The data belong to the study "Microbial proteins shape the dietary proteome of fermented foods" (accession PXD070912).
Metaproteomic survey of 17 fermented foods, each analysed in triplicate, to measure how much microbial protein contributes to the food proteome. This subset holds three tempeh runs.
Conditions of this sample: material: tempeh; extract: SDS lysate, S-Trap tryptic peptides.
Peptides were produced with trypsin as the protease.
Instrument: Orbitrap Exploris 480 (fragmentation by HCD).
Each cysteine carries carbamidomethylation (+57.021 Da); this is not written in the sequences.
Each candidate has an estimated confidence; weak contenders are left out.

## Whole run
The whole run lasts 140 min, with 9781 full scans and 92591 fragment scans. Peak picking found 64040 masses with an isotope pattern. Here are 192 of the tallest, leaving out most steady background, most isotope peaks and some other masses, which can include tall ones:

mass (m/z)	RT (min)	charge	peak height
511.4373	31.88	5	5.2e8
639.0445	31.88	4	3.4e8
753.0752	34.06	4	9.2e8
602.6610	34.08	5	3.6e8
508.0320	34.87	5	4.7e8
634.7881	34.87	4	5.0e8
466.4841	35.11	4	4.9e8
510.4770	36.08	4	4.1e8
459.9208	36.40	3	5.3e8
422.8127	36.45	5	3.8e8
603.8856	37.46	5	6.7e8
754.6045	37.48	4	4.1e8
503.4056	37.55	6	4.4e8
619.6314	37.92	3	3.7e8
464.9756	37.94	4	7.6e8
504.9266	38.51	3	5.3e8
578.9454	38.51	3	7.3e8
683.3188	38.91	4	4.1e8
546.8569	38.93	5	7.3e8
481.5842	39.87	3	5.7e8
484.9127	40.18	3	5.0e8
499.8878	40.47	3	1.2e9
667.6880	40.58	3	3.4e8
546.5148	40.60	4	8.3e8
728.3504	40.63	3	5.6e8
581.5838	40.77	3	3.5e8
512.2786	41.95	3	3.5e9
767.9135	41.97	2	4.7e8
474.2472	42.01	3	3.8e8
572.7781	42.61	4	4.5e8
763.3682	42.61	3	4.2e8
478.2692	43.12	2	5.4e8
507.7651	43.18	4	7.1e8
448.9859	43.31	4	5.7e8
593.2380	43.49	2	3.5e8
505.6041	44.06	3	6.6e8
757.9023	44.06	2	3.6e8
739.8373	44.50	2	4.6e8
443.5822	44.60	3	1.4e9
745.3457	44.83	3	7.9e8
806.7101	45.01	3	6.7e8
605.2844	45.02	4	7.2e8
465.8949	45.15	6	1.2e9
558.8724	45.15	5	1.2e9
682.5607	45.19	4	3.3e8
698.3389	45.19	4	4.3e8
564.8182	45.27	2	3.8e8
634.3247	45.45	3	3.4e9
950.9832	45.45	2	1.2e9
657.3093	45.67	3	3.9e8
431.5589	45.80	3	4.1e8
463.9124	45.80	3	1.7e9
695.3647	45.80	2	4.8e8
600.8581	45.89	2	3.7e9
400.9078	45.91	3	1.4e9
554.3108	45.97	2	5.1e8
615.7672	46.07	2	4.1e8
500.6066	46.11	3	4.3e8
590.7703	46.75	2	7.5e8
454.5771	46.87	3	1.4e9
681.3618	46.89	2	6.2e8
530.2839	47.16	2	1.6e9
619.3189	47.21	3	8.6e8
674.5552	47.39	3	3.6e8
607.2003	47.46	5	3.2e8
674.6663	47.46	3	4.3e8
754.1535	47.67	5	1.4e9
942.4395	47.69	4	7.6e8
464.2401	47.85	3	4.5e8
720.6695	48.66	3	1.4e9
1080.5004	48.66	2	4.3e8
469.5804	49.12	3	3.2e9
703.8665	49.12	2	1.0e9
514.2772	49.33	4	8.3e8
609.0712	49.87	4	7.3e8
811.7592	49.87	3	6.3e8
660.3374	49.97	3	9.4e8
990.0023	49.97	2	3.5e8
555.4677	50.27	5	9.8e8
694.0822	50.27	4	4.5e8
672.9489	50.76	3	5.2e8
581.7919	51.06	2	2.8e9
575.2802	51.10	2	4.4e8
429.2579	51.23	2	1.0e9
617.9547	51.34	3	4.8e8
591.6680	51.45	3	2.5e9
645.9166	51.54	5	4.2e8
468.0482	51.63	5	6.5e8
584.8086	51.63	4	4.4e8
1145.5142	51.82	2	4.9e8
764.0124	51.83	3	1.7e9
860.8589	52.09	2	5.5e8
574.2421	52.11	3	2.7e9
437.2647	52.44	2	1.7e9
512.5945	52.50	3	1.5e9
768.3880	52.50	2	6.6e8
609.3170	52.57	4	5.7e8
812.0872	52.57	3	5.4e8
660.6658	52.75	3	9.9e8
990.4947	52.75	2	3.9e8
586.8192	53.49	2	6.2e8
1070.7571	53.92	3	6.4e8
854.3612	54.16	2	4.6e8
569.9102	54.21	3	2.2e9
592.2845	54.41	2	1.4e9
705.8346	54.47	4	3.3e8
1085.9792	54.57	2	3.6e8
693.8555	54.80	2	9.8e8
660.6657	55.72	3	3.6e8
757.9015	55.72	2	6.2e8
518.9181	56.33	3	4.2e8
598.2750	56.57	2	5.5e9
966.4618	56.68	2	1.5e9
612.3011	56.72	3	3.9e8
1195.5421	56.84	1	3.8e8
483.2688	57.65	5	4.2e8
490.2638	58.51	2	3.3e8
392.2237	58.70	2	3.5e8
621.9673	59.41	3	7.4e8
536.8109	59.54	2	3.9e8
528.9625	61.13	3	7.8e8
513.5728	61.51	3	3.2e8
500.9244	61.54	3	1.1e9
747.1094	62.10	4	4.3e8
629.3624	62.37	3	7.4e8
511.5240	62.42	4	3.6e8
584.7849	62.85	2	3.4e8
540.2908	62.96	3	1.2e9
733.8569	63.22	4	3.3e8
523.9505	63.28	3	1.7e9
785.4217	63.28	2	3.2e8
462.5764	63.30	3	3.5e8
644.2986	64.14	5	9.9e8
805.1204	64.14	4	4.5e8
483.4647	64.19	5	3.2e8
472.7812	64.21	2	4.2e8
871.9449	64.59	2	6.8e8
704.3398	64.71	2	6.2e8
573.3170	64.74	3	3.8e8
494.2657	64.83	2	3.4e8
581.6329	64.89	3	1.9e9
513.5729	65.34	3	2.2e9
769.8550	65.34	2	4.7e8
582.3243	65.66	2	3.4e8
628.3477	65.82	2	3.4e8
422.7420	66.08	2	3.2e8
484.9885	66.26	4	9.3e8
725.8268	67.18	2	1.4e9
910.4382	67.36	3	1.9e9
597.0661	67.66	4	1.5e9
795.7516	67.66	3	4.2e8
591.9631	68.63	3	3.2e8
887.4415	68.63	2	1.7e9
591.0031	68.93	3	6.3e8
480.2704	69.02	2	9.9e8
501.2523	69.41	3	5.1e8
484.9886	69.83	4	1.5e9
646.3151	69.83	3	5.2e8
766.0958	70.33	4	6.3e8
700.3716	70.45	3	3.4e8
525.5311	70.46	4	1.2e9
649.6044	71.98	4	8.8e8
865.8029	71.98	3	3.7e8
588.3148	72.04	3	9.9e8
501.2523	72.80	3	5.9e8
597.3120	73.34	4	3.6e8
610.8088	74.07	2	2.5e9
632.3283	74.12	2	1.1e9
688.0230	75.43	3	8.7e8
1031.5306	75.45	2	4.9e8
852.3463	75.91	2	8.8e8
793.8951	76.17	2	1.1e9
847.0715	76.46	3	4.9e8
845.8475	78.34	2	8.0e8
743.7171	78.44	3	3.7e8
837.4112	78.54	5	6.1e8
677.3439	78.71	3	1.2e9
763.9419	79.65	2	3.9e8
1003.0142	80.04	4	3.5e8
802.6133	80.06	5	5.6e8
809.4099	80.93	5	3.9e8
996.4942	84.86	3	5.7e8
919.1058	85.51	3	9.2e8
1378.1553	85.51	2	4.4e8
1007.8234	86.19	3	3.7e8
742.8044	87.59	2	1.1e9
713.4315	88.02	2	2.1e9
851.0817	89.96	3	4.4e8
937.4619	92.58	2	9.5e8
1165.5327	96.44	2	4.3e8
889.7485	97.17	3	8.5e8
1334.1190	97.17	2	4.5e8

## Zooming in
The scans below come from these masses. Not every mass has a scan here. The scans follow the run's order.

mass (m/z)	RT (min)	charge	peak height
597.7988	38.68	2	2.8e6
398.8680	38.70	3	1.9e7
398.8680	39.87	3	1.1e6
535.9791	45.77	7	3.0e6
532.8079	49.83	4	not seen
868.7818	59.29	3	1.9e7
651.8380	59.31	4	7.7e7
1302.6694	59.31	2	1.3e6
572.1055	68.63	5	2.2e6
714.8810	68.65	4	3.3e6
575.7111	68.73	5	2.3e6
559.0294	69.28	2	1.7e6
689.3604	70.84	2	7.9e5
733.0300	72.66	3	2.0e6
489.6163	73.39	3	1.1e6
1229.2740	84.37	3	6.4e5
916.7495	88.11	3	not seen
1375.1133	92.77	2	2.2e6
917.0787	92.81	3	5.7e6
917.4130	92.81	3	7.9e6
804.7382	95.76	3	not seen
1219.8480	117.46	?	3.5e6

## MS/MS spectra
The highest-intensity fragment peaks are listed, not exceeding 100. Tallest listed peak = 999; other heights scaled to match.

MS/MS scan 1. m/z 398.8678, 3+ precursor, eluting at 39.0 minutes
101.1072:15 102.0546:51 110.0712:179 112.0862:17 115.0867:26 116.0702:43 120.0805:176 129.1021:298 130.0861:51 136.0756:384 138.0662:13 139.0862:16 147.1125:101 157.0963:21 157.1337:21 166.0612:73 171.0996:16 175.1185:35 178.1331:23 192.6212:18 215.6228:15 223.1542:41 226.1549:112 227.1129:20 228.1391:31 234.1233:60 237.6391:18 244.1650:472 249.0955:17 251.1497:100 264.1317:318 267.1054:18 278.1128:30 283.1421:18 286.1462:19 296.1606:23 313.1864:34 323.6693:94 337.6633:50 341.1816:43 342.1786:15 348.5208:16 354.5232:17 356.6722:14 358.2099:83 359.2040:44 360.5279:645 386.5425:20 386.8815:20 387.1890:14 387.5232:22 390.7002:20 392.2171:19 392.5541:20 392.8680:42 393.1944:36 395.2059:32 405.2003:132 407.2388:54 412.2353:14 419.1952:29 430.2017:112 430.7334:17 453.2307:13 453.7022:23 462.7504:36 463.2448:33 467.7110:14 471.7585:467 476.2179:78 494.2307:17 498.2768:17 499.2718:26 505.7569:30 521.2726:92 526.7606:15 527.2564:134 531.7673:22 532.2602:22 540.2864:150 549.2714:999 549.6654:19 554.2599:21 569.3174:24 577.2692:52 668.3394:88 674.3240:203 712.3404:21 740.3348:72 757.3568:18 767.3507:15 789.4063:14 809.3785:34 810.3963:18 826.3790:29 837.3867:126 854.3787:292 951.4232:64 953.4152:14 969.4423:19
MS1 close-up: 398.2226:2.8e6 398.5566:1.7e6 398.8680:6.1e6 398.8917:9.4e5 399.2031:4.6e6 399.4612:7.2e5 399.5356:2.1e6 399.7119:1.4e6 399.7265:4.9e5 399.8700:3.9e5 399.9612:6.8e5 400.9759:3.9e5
Ions assigned: {"147.1125": "y1", "244.1650": "y2", "358.2099": "y3", "521.2726": "y4", "668.3394": "y5", "505.7569": "y8(2+)", "549.2714": "y9(2+)", "171.0996": "b3(2+)", "527.2564": "b5", "264.1317": "b5(2+)", "674.3240": "b6", "337.6633": "b6(2+)", "837.3867": "b7", "419.1952": "b7(2+)", "951.4232": "b8", "476.2179": "b8(2+)", "129.1021": "y1-18", "130.0861": "y1-17", "226.1549": "y2-18", "341.1816": "y3-17", "395.2059": "b4-17", "157.0963": "a2", "392.8680": "p-18(3+)", "393.1944": "p-17(3+)", "278.1128": "internal-YN", "430.2017": "internal-SRAD", "101.1072": "Imm-K", "112.0862": "Imm-R-17", "120.0805": "Imm-F", "136.0756": "Imm-Y"}
Best hit: PSRADFYNPK
Match confidence: 0.99
Competing matches: none in contention

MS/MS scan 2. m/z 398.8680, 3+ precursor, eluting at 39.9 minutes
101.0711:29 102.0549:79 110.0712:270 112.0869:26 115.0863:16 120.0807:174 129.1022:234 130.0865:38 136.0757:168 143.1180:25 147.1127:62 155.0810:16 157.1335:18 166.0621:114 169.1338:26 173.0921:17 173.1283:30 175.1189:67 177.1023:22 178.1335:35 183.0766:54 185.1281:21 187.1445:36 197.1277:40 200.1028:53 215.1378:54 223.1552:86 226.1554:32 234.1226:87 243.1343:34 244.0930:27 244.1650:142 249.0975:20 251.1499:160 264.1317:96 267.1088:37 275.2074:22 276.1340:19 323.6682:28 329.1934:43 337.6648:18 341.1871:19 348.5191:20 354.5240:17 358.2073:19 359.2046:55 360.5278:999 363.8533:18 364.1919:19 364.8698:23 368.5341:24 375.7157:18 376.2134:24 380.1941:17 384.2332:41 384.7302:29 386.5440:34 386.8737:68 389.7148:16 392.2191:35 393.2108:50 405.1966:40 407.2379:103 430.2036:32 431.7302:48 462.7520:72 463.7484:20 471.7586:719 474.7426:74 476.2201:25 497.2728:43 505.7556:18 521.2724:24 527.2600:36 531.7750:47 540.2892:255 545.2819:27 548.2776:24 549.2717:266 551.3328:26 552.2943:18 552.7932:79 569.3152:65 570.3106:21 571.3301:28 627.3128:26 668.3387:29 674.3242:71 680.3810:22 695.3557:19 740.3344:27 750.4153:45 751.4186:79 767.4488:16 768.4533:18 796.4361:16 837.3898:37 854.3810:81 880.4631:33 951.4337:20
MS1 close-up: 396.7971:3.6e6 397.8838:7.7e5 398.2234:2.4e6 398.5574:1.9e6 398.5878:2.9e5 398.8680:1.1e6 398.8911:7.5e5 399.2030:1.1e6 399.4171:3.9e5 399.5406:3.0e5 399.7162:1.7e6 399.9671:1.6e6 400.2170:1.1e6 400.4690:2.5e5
Same precursor as scan 1. Shared peaks include scan 1's b8(2+), y1, y2, y3, y4, y5, y8(2+) and y9(2+).
Ions assigned: {"147.1127": "y1", "244.1650": "y2", "358.2073": "y3", "521.2724": "y4", "668.3387": "y5", "505.7556": "y8(2+)", "549.2717": "y9(2+)", "527.2600": "b5", "264.1317": "b5(2+)", "674.3242": "b6", "337.6648": "b6(2+)", "837.3898": "b7", "951.4337": "b8", "476.2201": "b8(2+)", "129.1022": "y1-18", "130.0865": "y1-17", "226.1554": "y2-18", "112.0869": "Imm-R-17", "120.0807": "Imm-F", "136.0757": "Imm-Y"}
Best hit: PSRADFYNPK
Match confidence: 0.99
Competing matches: none in contention

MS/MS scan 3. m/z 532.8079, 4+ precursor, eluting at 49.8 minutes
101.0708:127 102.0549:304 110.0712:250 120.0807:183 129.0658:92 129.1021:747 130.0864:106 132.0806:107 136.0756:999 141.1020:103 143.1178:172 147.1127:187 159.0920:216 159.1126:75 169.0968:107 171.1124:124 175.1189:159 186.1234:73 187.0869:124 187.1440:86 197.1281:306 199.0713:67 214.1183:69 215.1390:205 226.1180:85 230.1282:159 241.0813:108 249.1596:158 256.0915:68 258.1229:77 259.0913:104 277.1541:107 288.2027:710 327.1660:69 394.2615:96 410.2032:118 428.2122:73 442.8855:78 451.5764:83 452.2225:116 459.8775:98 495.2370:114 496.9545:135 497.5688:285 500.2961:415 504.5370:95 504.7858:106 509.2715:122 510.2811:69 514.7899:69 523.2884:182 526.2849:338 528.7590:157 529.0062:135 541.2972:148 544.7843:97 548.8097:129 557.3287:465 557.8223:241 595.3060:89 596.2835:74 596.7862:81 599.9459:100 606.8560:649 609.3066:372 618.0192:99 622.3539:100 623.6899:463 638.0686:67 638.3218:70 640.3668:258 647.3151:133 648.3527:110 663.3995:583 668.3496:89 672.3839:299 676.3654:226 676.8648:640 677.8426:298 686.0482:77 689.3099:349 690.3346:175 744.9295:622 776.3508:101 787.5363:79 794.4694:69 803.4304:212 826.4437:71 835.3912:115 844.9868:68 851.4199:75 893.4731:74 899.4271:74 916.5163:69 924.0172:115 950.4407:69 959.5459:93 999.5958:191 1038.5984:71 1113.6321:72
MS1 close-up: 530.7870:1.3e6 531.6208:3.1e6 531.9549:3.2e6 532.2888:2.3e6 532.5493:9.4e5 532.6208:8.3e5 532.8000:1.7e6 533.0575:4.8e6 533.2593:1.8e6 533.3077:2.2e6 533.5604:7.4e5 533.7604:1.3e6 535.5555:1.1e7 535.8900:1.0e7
Ions assigned: {"175.1189": "y1", "288.2027": "y2", "394.2615": "y6(2+)", "999.5958": "y8", "500.2961": "y8(2+)", "1113.6321": "y9", "557.3287": "y9(2+)", "606.8560": "y10(2+)", "663.3995": "y11(2+)", "744.9295": "y12(2+)", "496.9545": "y12(3+)", "794.4694": "y13(2+)", "844.9868": "y14(2+)", "924.0172": "y16(2+)", "959.5459": "y17(2+)", "672.3839": "y18(3+)", "504.5370": "y18(4+)", "541.2972": "b6", "640.3668": "b7", "803.4304": "b8", "916.5163": "b9", "548.8097": "y9-17(2+)", "523.2884": "b6-18", "622.3539": "b7-18", "226.1180": "internal-PAG", "327.1660": "internal-PAGT", "428.2122": "internal-PAGTT", "136.0756": "Imm-Y", "504.7858": "y18(4+) iso1"}
Best hit: IPAGTTVYLVNPDKKKDLR
Match confidence: 0.99
Competing matches: none in contention

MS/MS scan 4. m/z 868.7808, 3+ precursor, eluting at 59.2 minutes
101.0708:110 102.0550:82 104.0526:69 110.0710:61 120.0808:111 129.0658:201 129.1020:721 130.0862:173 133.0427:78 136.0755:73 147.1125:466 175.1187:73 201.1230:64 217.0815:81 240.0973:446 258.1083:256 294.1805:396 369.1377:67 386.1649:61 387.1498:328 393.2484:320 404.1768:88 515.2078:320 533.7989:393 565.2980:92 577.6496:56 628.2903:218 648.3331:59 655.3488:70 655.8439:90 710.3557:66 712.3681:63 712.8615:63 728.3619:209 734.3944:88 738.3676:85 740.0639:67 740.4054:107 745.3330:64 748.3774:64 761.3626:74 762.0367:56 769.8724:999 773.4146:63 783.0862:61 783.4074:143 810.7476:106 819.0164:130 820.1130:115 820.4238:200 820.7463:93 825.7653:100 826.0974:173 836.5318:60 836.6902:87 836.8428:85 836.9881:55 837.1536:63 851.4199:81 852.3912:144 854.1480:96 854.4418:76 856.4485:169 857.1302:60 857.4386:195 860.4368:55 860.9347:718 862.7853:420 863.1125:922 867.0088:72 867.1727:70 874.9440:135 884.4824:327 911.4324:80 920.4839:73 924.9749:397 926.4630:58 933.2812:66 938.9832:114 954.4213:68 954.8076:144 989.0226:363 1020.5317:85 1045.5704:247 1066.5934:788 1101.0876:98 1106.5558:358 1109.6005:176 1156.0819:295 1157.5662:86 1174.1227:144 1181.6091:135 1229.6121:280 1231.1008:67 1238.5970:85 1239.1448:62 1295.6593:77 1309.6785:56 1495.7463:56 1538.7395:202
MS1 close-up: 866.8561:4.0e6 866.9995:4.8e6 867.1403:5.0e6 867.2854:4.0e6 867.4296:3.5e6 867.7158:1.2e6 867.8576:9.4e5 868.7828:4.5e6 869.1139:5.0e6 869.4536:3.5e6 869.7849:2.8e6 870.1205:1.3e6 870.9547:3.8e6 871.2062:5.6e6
Ions assigned: {"147.1125": "y1", "294.1805": "y2", "393.2484": "y3", "565.2980": "y5", "728.3619": "y6", "856.4485": "y7", "1066.5934": "y9", "533.7989": "y9(2+)", "1181.6091": "y10", "1309.6785": "y11", "655.3488": "y11(2+)", "1495.7463": "y13", "748.3774": "y13(2+)", "860.9347": "y15(2+)", "924.9749": "y16(2+)", "989.0226": "y17(2+)", "1045.5704": "y18(2+)", "740.0639": "y19(3+)", "1174.1227": "y20(2+)", "783.0862": "y20(3+)", "825.7653": "y21(3+)", "258.1083": "b2", "387.1498": "b3", "515.2078": "b4", "628.2903": "b5", "884.4824": "b7", "1109.6005": "b9", "1295.6593": "b11", "648.3331": "b11(2+)", "712.3681": "b12(2+)", "1538.7395": "b13", "769.8724": "b13(2+)", "874.9440": "b15(2+)", "938.9832": "b16(2+)", "1020.5317": "b17(2+)", "1106.5558": "b19(2+)", "1156.0819": "b20(2+)", "1229.6121": "b21(2+)", "129.1020": "y1-18", "130.0862": "y1-17", "710.3557": "y6-18", "1101.0876": "y19-17(2+)", "240.0973": "b2-18", "369.1377": "b3-18", "738.3676": "b6-18", "761.3626": "b13-17(2+)", "102.0550": "a1", "862.7853": "p-18(3+)", "863.1125": "p-17(3+)", "386.1649": "internal-QEQ", "101.0708": "Imm-Q", "120.0808": "Imm-F", "136.0755": "Imm-Y", "826.0974": "y21(3+) iso1"}
Best hit: [Acetyl]-SQEQLKKPQGEQDPIKYGDVFK
Match confidence: 0.99
Competing matches: none in contention

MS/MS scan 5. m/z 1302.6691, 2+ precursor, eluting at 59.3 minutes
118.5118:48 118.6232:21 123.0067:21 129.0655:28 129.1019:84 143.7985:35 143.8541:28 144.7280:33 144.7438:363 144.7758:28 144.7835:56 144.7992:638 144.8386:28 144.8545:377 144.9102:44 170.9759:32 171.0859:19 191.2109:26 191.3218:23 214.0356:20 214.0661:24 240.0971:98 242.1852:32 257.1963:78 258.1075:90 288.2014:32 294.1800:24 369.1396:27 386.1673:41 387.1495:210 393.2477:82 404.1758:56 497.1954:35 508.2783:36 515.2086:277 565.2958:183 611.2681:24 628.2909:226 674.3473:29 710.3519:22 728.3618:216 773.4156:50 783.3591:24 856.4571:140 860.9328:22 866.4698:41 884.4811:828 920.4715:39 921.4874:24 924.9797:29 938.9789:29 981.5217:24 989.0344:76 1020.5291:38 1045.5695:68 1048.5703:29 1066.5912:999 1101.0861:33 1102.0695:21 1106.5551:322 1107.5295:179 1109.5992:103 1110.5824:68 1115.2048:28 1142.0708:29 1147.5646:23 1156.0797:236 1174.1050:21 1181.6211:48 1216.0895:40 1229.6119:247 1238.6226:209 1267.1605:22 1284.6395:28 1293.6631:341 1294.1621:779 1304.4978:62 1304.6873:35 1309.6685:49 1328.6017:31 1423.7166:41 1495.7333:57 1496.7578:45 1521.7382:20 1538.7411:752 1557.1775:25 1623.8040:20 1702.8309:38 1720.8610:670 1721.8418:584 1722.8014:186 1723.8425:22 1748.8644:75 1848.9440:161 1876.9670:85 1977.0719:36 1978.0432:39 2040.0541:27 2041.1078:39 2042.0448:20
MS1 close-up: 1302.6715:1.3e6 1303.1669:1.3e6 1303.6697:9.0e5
The same neutral mass as scan 4, at another charge and at about the same time. The peaks in common include that scan's y10, y11, y13, y15(2+), y16(2+), y17(2+), y18(2+) and y20(2+).
Ions assigned: {"294.1800": "y2", "393.2477": "y3", "508.2783": "y4", "565.2958": "y5", "728.3618": "y6", "856.4571": "y7", "1066.5912": "y9", "1181.6211": "y10", "1309.6685": "y11", "1495.7333": "y13", "1623.8040": "y14", "1720.8610": "y15", "860.9328": "y15(2+)", "1848.9440": "y16", "924.9797": "y16(2+)", "1977.0719": "y17", "989.0344": "y17(2+)", "1045.5695": "y18(2+)", "1174.1050": "y20(2+)", "258.1075": "b2", "387.1495": "b3", "515.2086": "b4", "628.2909": "b5", "884.4811": "b7", "981.5217": "b8", "1109.5992": "b9", "1423.7166": "b12", "1538.7411": "b13", "1748.8644": "b15", "1876.9670": "b16", "938.9789": "b16(2+)", "2040.0541": "b17", "1020.5291": "b17(2+)", "1106.5551": "b19(2+)", "1156.0797": "b20(2+)", "1229.6119": "b21(2+)", "129.1019": "y1-18", "710.3519": "y6-18", "1048.5703": "y9-18", "1702.8309": "y15-18", "1101.0861": "y19-17(2+)", "240.0971": "b2-18", "369.1396": "b3-18", "497.1954": "b4-18", "611.2681": "b5-17", "866.4698": "b7-18", "1521.7382": "b13-17", "1147.5646": "b20-17(2+)", "1293.6631": "p-18(2+)", "1294.1621": "p-17(2+)", "242.1852": "internal-LK", "257.1963": "internal-KK", "386.1673": "internal-QEQ", "674.3473": "internal-PIKYGD"}
Best hit: [Acetyl]-SQEQLKKPQGEQDPIKYGDVFK
Match confidence: 0.99
Competing matches: none in contention

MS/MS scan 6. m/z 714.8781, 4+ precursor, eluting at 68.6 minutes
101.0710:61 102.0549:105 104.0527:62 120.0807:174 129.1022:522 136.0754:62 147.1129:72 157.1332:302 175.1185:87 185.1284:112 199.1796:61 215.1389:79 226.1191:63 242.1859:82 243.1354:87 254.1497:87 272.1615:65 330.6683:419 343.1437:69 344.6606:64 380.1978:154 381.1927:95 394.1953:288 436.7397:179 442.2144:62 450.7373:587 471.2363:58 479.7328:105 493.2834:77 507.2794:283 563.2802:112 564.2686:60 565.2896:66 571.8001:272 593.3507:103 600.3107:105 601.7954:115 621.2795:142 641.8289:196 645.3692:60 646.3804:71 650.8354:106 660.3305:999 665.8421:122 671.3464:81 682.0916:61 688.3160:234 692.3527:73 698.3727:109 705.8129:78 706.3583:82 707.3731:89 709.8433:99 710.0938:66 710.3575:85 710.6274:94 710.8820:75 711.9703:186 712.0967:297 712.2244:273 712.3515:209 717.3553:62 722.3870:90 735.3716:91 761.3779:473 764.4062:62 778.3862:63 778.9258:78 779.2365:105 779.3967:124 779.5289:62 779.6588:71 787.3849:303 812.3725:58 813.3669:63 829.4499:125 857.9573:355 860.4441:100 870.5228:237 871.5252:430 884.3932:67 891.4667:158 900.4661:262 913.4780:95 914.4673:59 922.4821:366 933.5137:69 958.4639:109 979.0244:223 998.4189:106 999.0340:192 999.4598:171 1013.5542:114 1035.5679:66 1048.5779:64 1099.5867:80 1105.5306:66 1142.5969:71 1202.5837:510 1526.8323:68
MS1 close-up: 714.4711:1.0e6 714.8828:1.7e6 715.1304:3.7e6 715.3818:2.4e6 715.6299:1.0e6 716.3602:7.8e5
Ions assigned: {"147.1129": "y1", "563.2802": "y6", "660.3305": "y7", "330.6683": "y7(2+)", "761.3779": "y8", "381.1927": "y8(2+)", "860.4441": "y9", "1105.5306": "y11", "1202.5837": "y12", "601.7954": "y12(2+)", "665.8421": "y13(2+)", "722.3870": "y14(2+)", "778.9258": "y15(2+)", "829.4499": "y16(2+)", "857.9573": "y17(2+)", "922.4821": "y18(2+)", "979.0244": "y19(2+)", "1035.5679": "y20(2+)", "891.4667": "y25(3+)", "185.1284": "b2", "688.3160": "b6", "344.6606": "b6(2+)", "787.3849": "b7", "394.1953": "b7(2+)", "900.4661": "b8", "450.7373": "b8(2+)", "1013.5542": "b9", "507.2794": "b9(2+)", "1142.5969": "b10", "571.8001": "b10(2+)", "600.3107": "b11(2+)", "650.8354": "b12(2+)", "707.3731": "b13(2+)", "1526.8323": "b14", "933.5137": "b17(2+)", "999.0340": "b18(2+)", "1048.5779": "b19(2+)", "129.1022": "y1-18", "913.4780": "y18-18(2+)", "641.8289": "b12-18(2+)", "698.3727": "b13-18(2+)", "157.1332": "a2", "710.6274": "p-17(4+)", "215.1389": "internal-TL", "242.1859": "internal-LK", "243.1354": "internal-LE", "254.1497": "internal-GTL-18", "272.1615": "internal-GTL", "343.1437": "internal-PNM", "442.2144": "internal-PNMV", "471.2363": "internal-KPNM", "102.0549": "Imm-E", "104.0527": "Imm-M", "710.8820": "p-17(4+) iso1"}
Best hit: ALNDHHVLLEGTLLKPNMVTPGSNSAK
Match confidence: 0.99
Competing matches: none in contention

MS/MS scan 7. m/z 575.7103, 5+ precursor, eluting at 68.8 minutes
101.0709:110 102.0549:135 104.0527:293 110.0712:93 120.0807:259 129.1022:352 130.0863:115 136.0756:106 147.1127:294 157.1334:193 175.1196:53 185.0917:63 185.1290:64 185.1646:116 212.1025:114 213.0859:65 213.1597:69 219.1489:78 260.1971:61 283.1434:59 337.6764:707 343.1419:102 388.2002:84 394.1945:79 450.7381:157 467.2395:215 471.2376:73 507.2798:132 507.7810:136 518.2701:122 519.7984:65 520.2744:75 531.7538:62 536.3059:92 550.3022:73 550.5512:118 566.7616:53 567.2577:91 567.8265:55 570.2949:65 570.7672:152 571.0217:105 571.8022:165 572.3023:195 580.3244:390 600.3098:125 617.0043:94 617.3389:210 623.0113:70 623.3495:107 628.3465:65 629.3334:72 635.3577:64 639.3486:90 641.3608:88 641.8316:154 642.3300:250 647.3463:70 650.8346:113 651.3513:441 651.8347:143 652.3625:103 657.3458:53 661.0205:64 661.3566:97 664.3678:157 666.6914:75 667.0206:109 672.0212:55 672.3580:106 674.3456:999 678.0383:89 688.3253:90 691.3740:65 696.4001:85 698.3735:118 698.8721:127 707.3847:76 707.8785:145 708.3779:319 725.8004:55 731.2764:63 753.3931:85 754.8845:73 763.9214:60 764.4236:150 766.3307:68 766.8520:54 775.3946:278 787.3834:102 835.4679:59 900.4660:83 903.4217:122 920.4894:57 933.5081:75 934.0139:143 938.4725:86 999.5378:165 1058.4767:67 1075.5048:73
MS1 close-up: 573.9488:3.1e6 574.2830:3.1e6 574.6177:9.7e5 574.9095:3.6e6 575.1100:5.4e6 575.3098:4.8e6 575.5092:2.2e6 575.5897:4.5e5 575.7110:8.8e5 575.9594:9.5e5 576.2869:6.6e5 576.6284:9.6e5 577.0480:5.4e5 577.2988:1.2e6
Ions assigned: {"147.1127": "y1", "185.1290": "b2", "688.3253": "b6", "787.3834": "b7", "394.1945": "b7(2+)", "900.4660": "b8", "450.7381": "b8(2+)", "507.2798": "b9(2+)", "571.8022": "b10(2+)", "600.3098": "b11(2+)", "650.8346": "b12(2+)", "707.3847": "b13(2+)", "763.9214": "b14(2+)", "933.5081": "b17(2+)", "129.1022": "y1-18", "130.0863": "y1-17", "642.3300": "y7-18", "641.8316": "b12-18(2+)", "698.3735": "b13-18(2+)", "698.8721": "b13-17(2+)", "157.1334": "a2", "102.0549": "Imm-E", "104.0527": "Imm-M", "110.0712": "Imm-H", "507.7810": "b9(2+) iso1", "572.3023": "b10(2+) iso1", "764.4236": "b14(2+) iso1", "934.0139": "b17(2+) iso1"}
Best hit: ALNDHHVLLEGTLLKPNM[Oxidation]VTPGSNSAK at M+2
Match confidence: 0.60
Competing matches: ALNDHHVLLEGTLLKPNMVTP[Oxidation]GSNSAK at M+2 (prob. 0.20)
Localization is not certain.

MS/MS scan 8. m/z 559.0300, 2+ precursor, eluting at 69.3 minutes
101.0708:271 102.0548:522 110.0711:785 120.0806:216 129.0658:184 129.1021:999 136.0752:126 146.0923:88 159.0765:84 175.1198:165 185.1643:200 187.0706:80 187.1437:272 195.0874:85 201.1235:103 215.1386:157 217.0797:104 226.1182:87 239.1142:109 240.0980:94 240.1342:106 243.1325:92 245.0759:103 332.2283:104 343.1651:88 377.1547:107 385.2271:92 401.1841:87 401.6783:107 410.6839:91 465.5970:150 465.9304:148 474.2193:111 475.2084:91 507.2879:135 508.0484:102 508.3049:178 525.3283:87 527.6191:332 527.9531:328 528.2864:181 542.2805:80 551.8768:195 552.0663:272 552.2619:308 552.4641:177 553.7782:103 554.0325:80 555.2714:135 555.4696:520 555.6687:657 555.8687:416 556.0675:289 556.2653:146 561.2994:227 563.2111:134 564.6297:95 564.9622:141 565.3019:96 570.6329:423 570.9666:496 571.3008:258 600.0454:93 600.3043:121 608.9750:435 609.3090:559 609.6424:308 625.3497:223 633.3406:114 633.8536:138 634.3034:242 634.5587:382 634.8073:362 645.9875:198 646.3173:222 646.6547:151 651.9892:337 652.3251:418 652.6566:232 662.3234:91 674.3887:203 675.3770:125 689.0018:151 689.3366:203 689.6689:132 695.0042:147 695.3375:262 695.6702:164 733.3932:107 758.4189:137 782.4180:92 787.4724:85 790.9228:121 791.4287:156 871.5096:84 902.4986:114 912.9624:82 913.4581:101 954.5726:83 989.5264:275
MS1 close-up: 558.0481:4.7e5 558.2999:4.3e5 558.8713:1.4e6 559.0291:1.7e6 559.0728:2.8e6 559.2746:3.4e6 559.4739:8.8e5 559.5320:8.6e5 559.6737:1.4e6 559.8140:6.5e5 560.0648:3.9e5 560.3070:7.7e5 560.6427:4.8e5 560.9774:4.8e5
Ions assigned: no assignments
Best hit: no reliable match

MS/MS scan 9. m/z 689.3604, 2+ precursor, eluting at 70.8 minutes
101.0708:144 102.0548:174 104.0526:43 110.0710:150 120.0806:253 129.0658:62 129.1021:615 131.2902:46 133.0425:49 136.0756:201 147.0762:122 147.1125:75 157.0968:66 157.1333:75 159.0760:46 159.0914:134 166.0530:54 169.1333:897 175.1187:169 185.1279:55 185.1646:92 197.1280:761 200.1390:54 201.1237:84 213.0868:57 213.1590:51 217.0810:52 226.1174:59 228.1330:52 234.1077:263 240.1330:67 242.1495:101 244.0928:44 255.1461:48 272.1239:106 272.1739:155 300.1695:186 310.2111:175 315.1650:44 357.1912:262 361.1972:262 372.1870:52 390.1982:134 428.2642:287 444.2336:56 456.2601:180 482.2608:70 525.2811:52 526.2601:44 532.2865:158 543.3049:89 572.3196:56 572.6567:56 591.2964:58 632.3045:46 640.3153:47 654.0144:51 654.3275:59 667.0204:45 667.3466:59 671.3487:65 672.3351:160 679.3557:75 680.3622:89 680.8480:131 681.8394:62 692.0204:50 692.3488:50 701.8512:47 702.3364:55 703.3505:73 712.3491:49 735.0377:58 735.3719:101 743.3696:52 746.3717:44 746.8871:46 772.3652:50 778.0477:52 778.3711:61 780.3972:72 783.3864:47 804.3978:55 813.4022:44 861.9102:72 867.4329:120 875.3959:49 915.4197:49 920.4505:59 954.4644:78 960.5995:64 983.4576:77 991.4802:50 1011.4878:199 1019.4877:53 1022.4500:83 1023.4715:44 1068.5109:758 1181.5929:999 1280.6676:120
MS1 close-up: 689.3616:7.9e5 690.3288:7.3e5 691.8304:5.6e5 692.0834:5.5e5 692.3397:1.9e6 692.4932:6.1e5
Ions assigned: {"175.1187": "y1", "272.1739": "y2", "532.2865": "y4", "679.3557": "y5", "780.3972": "y6", "867.4329": "y7", "954.4644": "y8", "1011.4878": "y9", "1068.5109": "y10", "1181.5929": "y11", "591.2964": "y11(2+)", "1280.6676": "y12", "197.1280": "b2", "310.2111": "b3", "255.1461": "y2-17", "169.1333": "a2", "680.3622": "p-18(2+)", "680.8480": "p-17(2+)", "185.1646": "internal-VL-28", "213.1590": "internal-VL", "228.1330": "internal-LGG", "315.1650": "internal-LGGS", "120.0806": "Imm-F", "136.0756": "Imm-Y"}
Best hit: PVLGGSSTFPYPR
Match confidence: 0.99
Competing matches: none in contention

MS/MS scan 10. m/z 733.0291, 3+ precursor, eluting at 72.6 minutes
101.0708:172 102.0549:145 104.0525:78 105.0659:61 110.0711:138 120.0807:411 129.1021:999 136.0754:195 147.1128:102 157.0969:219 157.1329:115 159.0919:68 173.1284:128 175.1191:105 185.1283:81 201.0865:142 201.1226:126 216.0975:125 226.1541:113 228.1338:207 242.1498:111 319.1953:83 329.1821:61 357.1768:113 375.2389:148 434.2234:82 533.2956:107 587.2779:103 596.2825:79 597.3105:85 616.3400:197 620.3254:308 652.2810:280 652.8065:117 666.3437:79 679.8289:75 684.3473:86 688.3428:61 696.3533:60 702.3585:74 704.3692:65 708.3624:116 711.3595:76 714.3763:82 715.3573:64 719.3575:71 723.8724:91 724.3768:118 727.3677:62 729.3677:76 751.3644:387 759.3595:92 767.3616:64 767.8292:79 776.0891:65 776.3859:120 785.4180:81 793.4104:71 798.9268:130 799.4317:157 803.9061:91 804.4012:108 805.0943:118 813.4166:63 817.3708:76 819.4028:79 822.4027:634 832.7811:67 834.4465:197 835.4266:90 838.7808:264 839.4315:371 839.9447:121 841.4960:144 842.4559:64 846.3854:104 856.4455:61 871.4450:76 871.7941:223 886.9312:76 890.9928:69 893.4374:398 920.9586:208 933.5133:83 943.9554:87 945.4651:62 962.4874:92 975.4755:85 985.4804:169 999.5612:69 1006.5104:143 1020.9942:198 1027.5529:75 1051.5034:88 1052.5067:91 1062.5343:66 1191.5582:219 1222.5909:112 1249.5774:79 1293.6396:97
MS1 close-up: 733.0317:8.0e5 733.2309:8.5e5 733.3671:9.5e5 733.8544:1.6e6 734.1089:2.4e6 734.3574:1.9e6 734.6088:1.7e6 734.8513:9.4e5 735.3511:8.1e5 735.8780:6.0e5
Ions assigned: {"147.1128": "y1", "319.1953": "y3", "434.2234": "y4", "533.2956": "y5", "620.3254": "y6", "751.3644": "y7", "822.4027": "y8", "893.4374": "y9", "1006.5104": "y10", "1222.5909": "y12", "1293.6396": "y13", "711.3595": "y14(2+)", "803.9061": "y16(2+)", "839.4315": "y17(2+)", "920.9586": "y18(2+)", "985.4804": "y19(2+)", "1020.9942": "y20(2+)", "157.0969": "b2", "228.1338": "b3", "357.1768": "b4", "975.4755": "b10", "1062.5343": "b11", "1191.5582": "b12", "596.2825": "b12(2+)", "688.3428": "b14(2+)", "723.8724": "b15(2+)", "201.1226": "y2-17", "804.4012": "y8-18", "702.3585": "y14-18(2+)", "587.2779": "b12-18(2+)", "679.8289": "b14-17(2+)", "715.3573": "b15-17(2+)", "129.1021": "a2", "329.1821": "a4", "727.3677": "p-17(3+)", "157.1329": "internal-LA-28", "185.1283": "internal-LA", "201.0865": "internal-AE", "101.0708": "Imm-Q", "102.0549": "Imm-E", "104.0525": "Imm-M", "136.0754": "Imm-Y", "724.3768": "b15(2+) iso1"}
Best hit: GVAEYAGQKASELAAMSVDTAK
Match confidence: 0.99
Competing matches: none in contention

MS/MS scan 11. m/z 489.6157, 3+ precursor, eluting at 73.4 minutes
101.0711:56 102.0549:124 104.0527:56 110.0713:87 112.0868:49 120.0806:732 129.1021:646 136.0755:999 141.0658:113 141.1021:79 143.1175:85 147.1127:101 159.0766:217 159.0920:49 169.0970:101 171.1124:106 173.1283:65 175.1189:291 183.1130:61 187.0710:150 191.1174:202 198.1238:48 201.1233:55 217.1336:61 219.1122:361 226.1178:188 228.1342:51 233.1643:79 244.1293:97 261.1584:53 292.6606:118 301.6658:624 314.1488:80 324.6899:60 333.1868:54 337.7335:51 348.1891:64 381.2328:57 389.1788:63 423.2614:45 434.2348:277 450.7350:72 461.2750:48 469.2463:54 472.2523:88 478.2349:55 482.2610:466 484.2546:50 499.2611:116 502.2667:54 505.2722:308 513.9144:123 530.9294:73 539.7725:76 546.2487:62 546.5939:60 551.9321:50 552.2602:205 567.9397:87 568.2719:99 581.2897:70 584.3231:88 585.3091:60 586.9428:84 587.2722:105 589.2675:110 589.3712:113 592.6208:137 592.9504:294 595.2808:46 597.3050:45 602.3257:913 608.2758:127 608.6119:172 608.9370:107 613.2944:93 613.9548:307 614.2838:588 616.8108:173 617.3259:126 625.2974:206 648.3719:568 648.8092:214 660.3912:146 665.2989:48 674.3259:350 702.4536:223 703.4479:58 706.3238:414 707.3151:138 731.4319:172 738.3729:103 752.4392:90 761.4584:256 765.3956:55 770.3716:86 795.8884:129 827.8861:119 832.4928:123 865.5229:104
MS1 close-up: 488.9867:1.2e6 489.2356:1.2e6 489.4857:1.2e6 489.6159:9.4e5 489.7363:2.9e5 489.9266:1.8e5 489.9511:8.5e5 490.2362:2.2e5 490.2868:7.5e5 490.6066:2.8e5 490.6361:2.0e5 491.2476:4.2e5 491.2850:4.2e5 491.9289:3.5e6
Ions assigned: {"175.1189": "y1", "333.1868": "y3", "434.2348": "y4", "505.2722": "y5", "602.3257": "y6", "301.6658": "y6(2+)", "765.3956": "y7", "589.3712": "b5", "702.4536": "b6", "865.5229": "b7", "292.6606": "y6-18(2+)", "348.1891": "internal-LSF", "461.2750": "internal-LSFL", "112.0868": "Imm-R-17", "120.0806": "Imm-F", "136.0755": "Imm-Y"}
Best hit: IKLSFLYPATTGR
Match confidence: 0.99
Competing matches: none in contention
Likely also present: FALPQYLK/2 at m/z 490.28, with y1 147.1127, b2 219.1122, y3 423.2614, y5 648.3719, y6 761.4584, y7 832.4928

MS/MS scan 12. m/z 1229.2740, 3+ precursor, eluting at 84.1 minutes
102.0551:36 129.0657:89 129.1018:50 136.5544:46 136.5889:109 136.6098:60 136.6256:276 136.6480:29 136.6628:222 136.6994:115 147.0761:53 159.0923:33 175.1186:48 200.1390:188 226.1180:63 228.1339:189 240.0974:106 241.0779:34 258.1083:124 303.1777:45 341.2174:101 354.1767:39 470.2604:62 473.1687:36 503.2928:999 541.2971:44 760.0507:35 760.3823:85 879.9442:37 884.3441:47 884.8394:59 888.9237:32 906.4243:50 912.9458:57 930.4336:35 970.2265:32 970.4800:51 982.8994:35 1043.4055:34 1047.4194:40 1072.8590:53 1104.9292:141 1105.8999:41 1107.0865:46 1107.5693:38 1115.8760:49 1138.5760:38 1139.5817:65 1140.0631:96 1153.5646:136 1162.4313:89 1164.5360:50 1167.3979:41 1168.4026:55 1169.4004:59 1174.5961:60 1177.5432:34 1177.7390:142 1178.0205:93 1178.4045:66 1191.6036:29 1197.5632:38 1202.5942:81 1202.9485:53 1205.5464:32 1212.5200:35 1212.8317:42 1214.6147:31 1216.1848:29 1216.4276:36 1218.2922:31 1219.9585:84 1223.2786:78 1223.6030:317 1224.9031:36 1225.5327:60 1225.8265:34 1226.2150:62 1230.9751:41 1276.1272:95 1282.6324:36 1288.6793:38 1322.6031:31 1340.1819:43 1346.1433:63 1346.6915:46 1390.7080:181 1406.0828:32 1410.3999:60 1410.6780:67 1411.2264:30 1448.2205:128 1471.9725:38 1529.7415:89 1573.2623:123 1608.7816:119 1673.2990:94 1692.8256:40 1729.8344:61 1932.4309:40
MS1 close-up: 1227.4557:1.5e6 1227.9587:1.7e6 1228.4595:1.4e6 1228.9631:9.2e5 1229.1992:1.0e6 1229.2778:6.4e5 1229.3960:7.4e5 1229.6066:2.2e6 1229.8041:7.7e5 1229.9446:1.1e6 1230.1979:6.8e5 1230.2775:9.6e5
Ions assigned: {"175.1186": "y1", "303.1777": "y2", "930.4336": "y8", "1202.5942": "y20(2+)", "1276.1272": "y21(2+)", "1340.1819": "y22(2+)", "1390.7080": "y23(2+)", "1448.2205": "y24(2+)", "1529.7415": "y25(2+)", "1573.2623": "y26(2+)", "1608.7816": "y27(2+)", "1673.2990": "y28(2+)", "1115.8760": "y28(3+)", "1729.8344": "y29(2+)", "1153.5646": "y29(3+)", "228.1339": "b2", "341.2174": "b3", "470.2604": "b4", "541.2971": "b5", "906.4243": "b8", "1282.6324": "b11", "200.1390": "a2", "1223.2786": "p-18(3+)", "1223.6030": "p-17(3+)", "102.0551": "Imm-E"}
Best hit: NILEASYDTKFEEINKVLFSREEGQQQGEQR
Match confidence: 0.90
Competing matches: none in contention

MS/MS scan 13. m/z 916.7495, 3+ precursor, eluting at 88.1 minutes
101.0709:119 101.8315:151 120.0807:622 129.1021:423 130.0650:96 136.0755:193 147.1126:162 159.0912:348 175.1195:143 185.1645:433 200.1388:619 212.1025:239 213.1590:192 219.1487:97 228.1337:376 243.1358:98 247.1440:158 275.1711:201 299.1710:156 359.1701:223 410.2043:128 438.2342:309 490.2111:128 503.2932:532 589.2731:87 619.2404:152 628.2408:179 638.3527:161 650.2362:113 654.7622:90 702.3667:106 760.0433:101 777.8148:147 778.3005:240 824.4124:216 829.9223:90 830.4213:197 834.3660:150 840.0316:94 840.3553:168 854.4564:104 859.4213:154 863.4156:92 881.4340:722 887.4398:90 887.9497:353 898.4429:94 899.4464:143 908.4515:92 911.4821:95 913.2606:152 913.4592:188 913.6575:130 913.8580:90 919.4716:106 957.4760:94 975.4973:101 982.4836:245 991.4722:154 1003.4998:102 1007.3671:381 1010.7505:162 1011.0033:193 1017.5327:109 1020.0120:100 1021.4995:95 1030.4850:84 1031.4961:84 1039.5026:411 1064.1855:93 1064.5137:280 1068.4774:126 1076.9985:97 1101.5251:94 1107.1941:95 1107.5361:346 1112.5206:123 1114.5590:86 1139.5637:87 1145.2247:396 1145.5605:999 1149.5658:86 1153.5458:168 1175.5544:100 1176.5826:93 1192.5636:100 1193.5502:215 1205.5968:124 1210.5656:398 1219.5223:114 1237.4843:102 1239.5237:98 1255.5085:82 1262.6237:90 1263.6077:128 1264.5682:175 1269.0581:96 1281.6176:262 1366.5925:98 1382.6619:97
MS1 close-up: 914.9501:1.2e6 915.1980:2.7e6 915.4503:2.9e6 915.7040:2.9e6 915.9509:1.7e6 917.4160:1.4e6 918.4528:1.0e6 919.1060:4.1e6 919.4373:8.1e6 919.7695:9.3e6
Ions assigned: {"147.1126": "y1", "275.1711": "y3", "438.2342": "y4", "638.3527": "y6", "824.4124": "y8", "881.4340": "y9", "982.4836": "y10", "1039.5026": "y11", "1153.5458": "y12", "1210.5656": "y13", "1281.6176": "y14", "1382.6619": "y15", "213.1590": "b2", "702.3667": "b6", "1219.5223": "b11", "1366.5925": "b12", "129.1021": "y1-18", "200.1388": "y2-18", "863.4156": "y9-18", "1021.4995": "y11-18", "1192.5636": "y13-18", "1193.5502": "y13-17", "1263.6077": "y14-18", "1264.5682": "y14-17", "185.1645": "a2", "359.1701": "internal-PNF", "490.2111": "internal-PNFM", "778.3005": "internal-PNFMCQ", "101.0709": "Imm-Q", "120.0807": "Imm-F", "136.0755": "Imm-Y"}
Best hit: VIPNFMCQGGDFTAGNGTGGESIYGAK
Match confidence: 0.99
Competing matches: none in contention

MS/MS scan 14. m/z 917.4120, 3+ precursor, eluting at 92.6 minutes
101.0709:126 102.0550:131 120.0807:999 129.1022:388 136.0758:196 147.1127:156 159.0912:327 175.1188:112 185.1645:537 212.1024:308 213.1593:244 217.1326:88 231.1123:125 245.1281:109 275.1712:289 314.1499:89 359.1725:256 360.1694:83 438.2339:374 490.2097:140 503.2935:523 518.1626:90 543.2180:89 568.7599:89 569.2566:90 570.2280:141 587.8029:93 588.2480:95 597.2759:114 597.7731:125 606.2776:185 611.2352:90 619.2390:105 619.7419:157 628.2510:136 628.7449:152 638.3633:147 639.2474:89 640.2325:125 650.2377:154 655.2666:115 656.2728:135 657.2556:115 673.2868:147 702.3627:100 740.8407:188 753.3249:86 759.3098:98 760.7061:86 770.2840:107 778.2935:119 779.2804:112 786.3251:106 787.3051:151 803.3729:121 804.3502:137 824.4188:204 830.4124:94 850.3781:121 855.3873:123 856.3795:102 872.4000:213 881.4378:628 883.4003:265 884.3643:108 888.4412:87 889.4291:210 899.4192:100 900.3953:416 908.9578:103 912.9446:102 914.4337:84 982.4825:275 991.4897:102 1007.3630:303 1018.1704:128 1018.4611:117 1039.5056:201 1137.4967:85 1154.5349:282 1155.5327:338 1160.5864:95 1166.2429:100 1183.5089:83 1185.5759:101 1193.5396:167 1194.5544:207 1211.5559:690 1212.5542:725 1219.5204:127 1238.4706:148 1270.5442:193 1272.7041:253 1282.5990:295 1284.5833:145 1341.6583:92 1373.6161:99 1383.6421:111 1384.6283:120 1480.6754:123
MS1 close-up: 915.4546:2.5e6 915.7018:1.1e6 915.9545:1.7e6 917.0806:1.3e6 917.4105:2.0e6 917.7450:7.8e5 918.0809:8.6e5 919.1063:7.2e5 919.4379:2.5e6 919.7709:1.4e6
Ions assigned: {"147.1127": "y1", "275.1712": "y3", "438.2339": "y4", "824.4188": "y8", "881.4378": "y9", "982.4825": "y10", "1039.5056": "y11", "1154.5349": "y12", "1211.5559": "y13", "606.2776": "y13(2+)", "1282.5990": "y14", "1383.6421": "y15", "213.1593": "b2", "702.3627": "b6", "1219.5204": "b11", "129.1022": "y1-18", "1137.4967": "y12-17", "568.7599": "y12-18(2+)", "569.2566": "y12-17(2+)", "1193.5396": "y13-18", "597.2759": "y13-18(2+)", "597.7731": "y13-17(2+)", "185.1645": "a2", "359.1725": "internal-PNF", "490.2097": "internal-PNFM", "650.2377": "internal-PNFMC", "101.0709": "Imm-Q", "102.0550": "Imm-E", "120.0807": "Imm-F", "136.0758": "Imm-Y", "1155.5327": "y12 iso1", "1212.5542": "y13 iso1"}
Best hit: VIPNFMCQGGDFTAGN[Deamidated]GTGGESIYGAK at M+1
Match confidence: 0.90
Competing matches: none in contention

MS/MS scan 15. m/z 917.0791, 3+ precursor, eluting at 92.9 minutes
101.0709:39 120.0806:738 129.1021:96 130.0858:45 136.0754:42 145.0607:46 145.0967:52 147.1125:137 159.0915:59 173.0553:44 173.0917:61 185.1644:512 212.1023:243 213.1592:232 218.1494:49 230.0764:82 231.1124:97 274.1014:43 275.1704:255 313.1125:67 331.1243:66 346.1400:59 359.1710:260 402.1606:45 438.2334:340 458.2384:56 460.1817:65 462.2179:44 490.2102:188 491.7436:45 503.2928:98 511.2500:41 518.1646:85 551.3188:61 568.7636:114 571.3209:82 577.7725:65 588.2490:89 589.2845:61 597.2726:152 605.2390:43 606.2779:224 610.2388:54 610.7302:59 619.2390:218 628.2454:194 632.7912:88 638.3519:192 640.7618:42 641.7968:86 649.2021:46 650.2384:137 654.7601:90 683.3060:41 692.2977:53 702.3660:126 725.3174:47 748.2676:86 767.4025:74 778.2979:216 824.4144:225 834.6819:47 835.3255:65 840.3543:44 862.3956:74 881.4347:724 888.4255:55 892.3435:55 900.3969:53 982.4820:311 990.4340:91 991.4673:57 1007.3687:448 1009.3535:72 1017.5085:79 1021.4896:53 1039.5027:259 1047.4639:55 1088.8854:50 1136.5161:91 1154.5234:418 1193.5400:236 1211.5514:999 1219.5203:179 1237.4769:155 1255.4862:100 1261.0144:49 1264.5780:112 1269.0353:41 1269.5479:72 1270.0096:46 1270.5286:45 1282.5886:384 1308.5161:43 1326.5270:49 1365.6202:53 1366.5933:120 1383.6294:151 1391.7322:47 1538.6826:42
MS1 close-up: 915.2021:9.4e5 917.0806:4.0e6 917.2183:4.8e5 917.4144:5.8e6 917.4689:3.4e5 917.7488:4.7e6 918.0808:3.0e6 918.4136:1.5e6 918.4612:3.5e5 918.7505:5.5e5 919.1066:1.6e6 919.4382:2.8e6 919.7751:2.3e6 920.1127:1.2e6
Compared with scan 13, the neutral mass is about 0.99 Da heavier. Recurring here: that scan's y1, y3, y4, y6, y8, y9, y10 and y11. Moved by the same mass: that scan's y12 to 1154.5234, y13 to 1211.5514, y14 to 1282.5886, y15 to 1383.6294.
Ions assigned: {"147.1125": "y1", "218.1494": "y2", "275.1704": "y3", "438.2334": "y4", "551.3188": "y5", "638.3519": "y6", "767.4025": "y7", "824.4144": "y8", "881.4347": "y9", "982.4820": "y10", "491.7436": "y10(2+)", "1039.5027": "y11", "1154.5234": "y12", "577.7725": "y12(2+)", "1211.5514": "y13", "606.2779": "y13(2+)", "1282.5886": "y14", "641.7968": "y14(2+)", "1383.6294": "y15", "1269.0353": "y25(2+)", "213.1592": "b2", "571.3209": "b5", "702.3660": "b6", "862.3956": "b7", "1047.4639": "b9", "1219.5203": "b11", "1366.5933": "b12", "1538.6826": "b14", "129.1021": "y1-18", "130.0858": "y1-17", "1021.4896": "y11-18", "511.2500": "y11-18(2+)", "1136.5161": "y12-18", "568.7636": "y12-18(2+)", "1193.5400": "y13-18", "597.2726": "y13-18(2+)", "1264.5780": "y14-18", "632.7912": "y14-18(2+)", "1365.6202": "y15-18", "185.1644": "a2", "145.0607": "internal-GD-28", "145.0967": "internal-TA-28", "173.0553": "internal-GD", "173.0917": "internal-TA", "212.1023": "internal-PN", "230.0764": "internal-GGD", "274.1014": "internal-N[Deamidated]GT", "331.1243": "internal-GN[Deamidated]GT", "359.1710": "internal-PNF", "490.2102": "internal-PNFM", "650.2384": "internal-PNFMC", "778.2979": "internal-PNFMCQ", "101.0709": "Imm-Q", "120.0806": "Imm-F", "136.0754": "Imm-Y", "1269.5479": "y25(2+) iso1"}
Best hit: VIPNFMCQGGDFTAGN[Deamidated]GTGGESIYGAK
Match confidence: 0.99
Competing matches: none in contention

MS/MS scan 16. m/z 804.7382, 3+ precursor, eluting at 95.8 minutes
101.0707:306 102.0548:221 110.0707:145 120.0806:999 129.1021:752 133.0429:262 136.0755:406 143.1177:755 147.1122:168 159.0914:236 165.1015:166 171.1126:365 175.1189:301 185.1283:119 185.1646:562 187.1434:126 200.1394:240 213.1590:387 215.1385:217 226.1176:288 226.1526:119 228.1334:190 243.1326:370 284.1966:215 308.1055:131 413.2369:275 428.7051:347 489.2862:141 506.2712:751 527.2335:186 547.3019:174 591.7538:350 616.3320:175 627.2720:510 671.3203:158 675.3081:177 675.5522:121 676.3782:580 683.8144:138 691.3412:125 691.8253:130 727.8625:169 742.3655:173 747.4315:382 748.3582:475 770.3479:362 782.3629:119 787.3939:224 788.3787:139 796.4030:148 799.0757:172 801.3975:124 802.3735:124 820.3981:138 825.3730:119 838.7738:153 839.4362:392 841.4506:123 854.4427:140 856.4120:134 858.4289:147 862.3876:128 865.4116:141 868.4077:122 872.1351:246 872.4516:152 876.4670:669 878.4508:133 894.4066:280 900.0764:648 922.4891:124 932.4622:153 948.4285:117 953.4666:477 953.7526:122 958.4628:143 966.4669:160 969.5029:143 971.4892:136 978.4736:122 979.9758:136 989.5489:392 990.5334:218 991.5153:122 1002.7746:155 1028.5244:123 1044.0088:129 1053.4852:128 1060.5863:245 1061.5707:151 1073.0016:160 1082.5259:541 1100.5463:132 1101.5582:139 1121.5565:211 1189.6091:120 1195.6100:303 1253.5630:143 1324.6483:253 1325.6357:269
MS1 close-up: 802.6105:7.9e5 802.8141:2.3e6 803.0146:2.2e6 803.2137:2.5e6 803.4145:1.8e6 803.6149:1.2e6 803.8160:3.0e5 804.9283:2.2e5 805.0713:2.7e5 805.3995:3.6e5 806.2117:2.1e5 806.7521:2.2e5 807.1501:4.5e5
Ions assigned: {"147.1122": "y1", "547.3019": "y5", "747.4315": "y7", "876.4670": "y8", "989.5489": "y9", "1060.5863": "y10", "1189.6091": "y11", "858.4289": "y16(2+)", "979.9758": "y18(2+)", "1073.0016": "y19(2+)", "1121.5565": "y20(2+)", "171.1126": "b2", "129.1021": "y1-18", "727.8625": "y14-18(2+)", "868.4077": "b16-17(2+)", "143.1177": "a2", "799.0757": "p-17(3+)", "101.0707": "Imm-Q", "102.0548": "Imm-E", "159.0914": "Imm-W"}
Best hit: GIPWDKQDPGEEAIESLSAELK
Match confidence: 0.99
Competing matches: none in contention
Likely also present: AVIELENYGLPFSR/2 at m/z 804.42, with y1 175.1189, b3 284.1966, b4 413.2369, y4 506.2712, y6 676.3782, y7 839.4362, y9 1082.5259, y10 1195.6100, y11 1324.6483

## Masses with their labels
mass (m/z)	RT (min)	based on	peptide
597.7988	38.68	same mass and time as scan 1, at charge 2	PSRADFYNPK
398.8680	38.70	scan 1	PSRADFYNPK
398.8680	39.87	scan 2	PSRADFYNPK
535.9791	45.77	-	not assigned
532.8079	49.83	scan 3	IPAGTTVYLVNPDKKKDLR
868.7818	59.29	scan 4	[Acetyl]-SQEQLKKPQGEQDPIKYGDVFK
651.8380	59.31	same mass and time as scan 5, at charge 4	[Acetyl]-SQEQLKKPQGEQDPIKYGDVFK
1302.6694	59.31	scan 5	[Acetyl]-SQEQLKKPQGEQDPIKYGDVFK
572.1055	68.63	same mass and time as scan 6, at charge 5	ALNDHHVLLEGTLLKPNMVTPGSNSAK
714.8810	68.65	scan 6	ALNDHHVLLEGTLLKPNMVTPGSNSAK
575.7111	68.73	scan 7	ALNDHHVLLEGTLLKPNM[Oxidation]VTPGSNSAK at M+2 (site uncertain)
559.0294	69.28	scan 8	not assigned
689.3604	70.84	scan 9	PVLGGSSTFPYPR
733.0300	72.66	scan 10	GVAEYAGQKASELAAMSVDTAK
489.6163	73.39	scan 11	IKLSFLYPATTGR
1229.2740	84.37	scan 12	NILEASYDTKFEEINKVLFSREEGQQQGEQR
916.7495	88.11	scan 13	VIPNFMCQGGDFTAGNGTGGESIYGAK
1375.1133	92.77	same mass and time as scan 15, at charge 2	VIPNFMCQGGDFTAGN[Deamidated]GTGGESIYGAK
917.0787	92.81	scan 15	VIPNFMCQGGDFTAGN[Deamidated]GTGGESIYGAK
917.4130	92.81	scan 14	VIPNFMCQGGDFTAGN[Deamidated]GTGGESIYGAK at M+1
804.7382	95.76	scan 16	GIPWDKQDPGEEAIESLSAELK
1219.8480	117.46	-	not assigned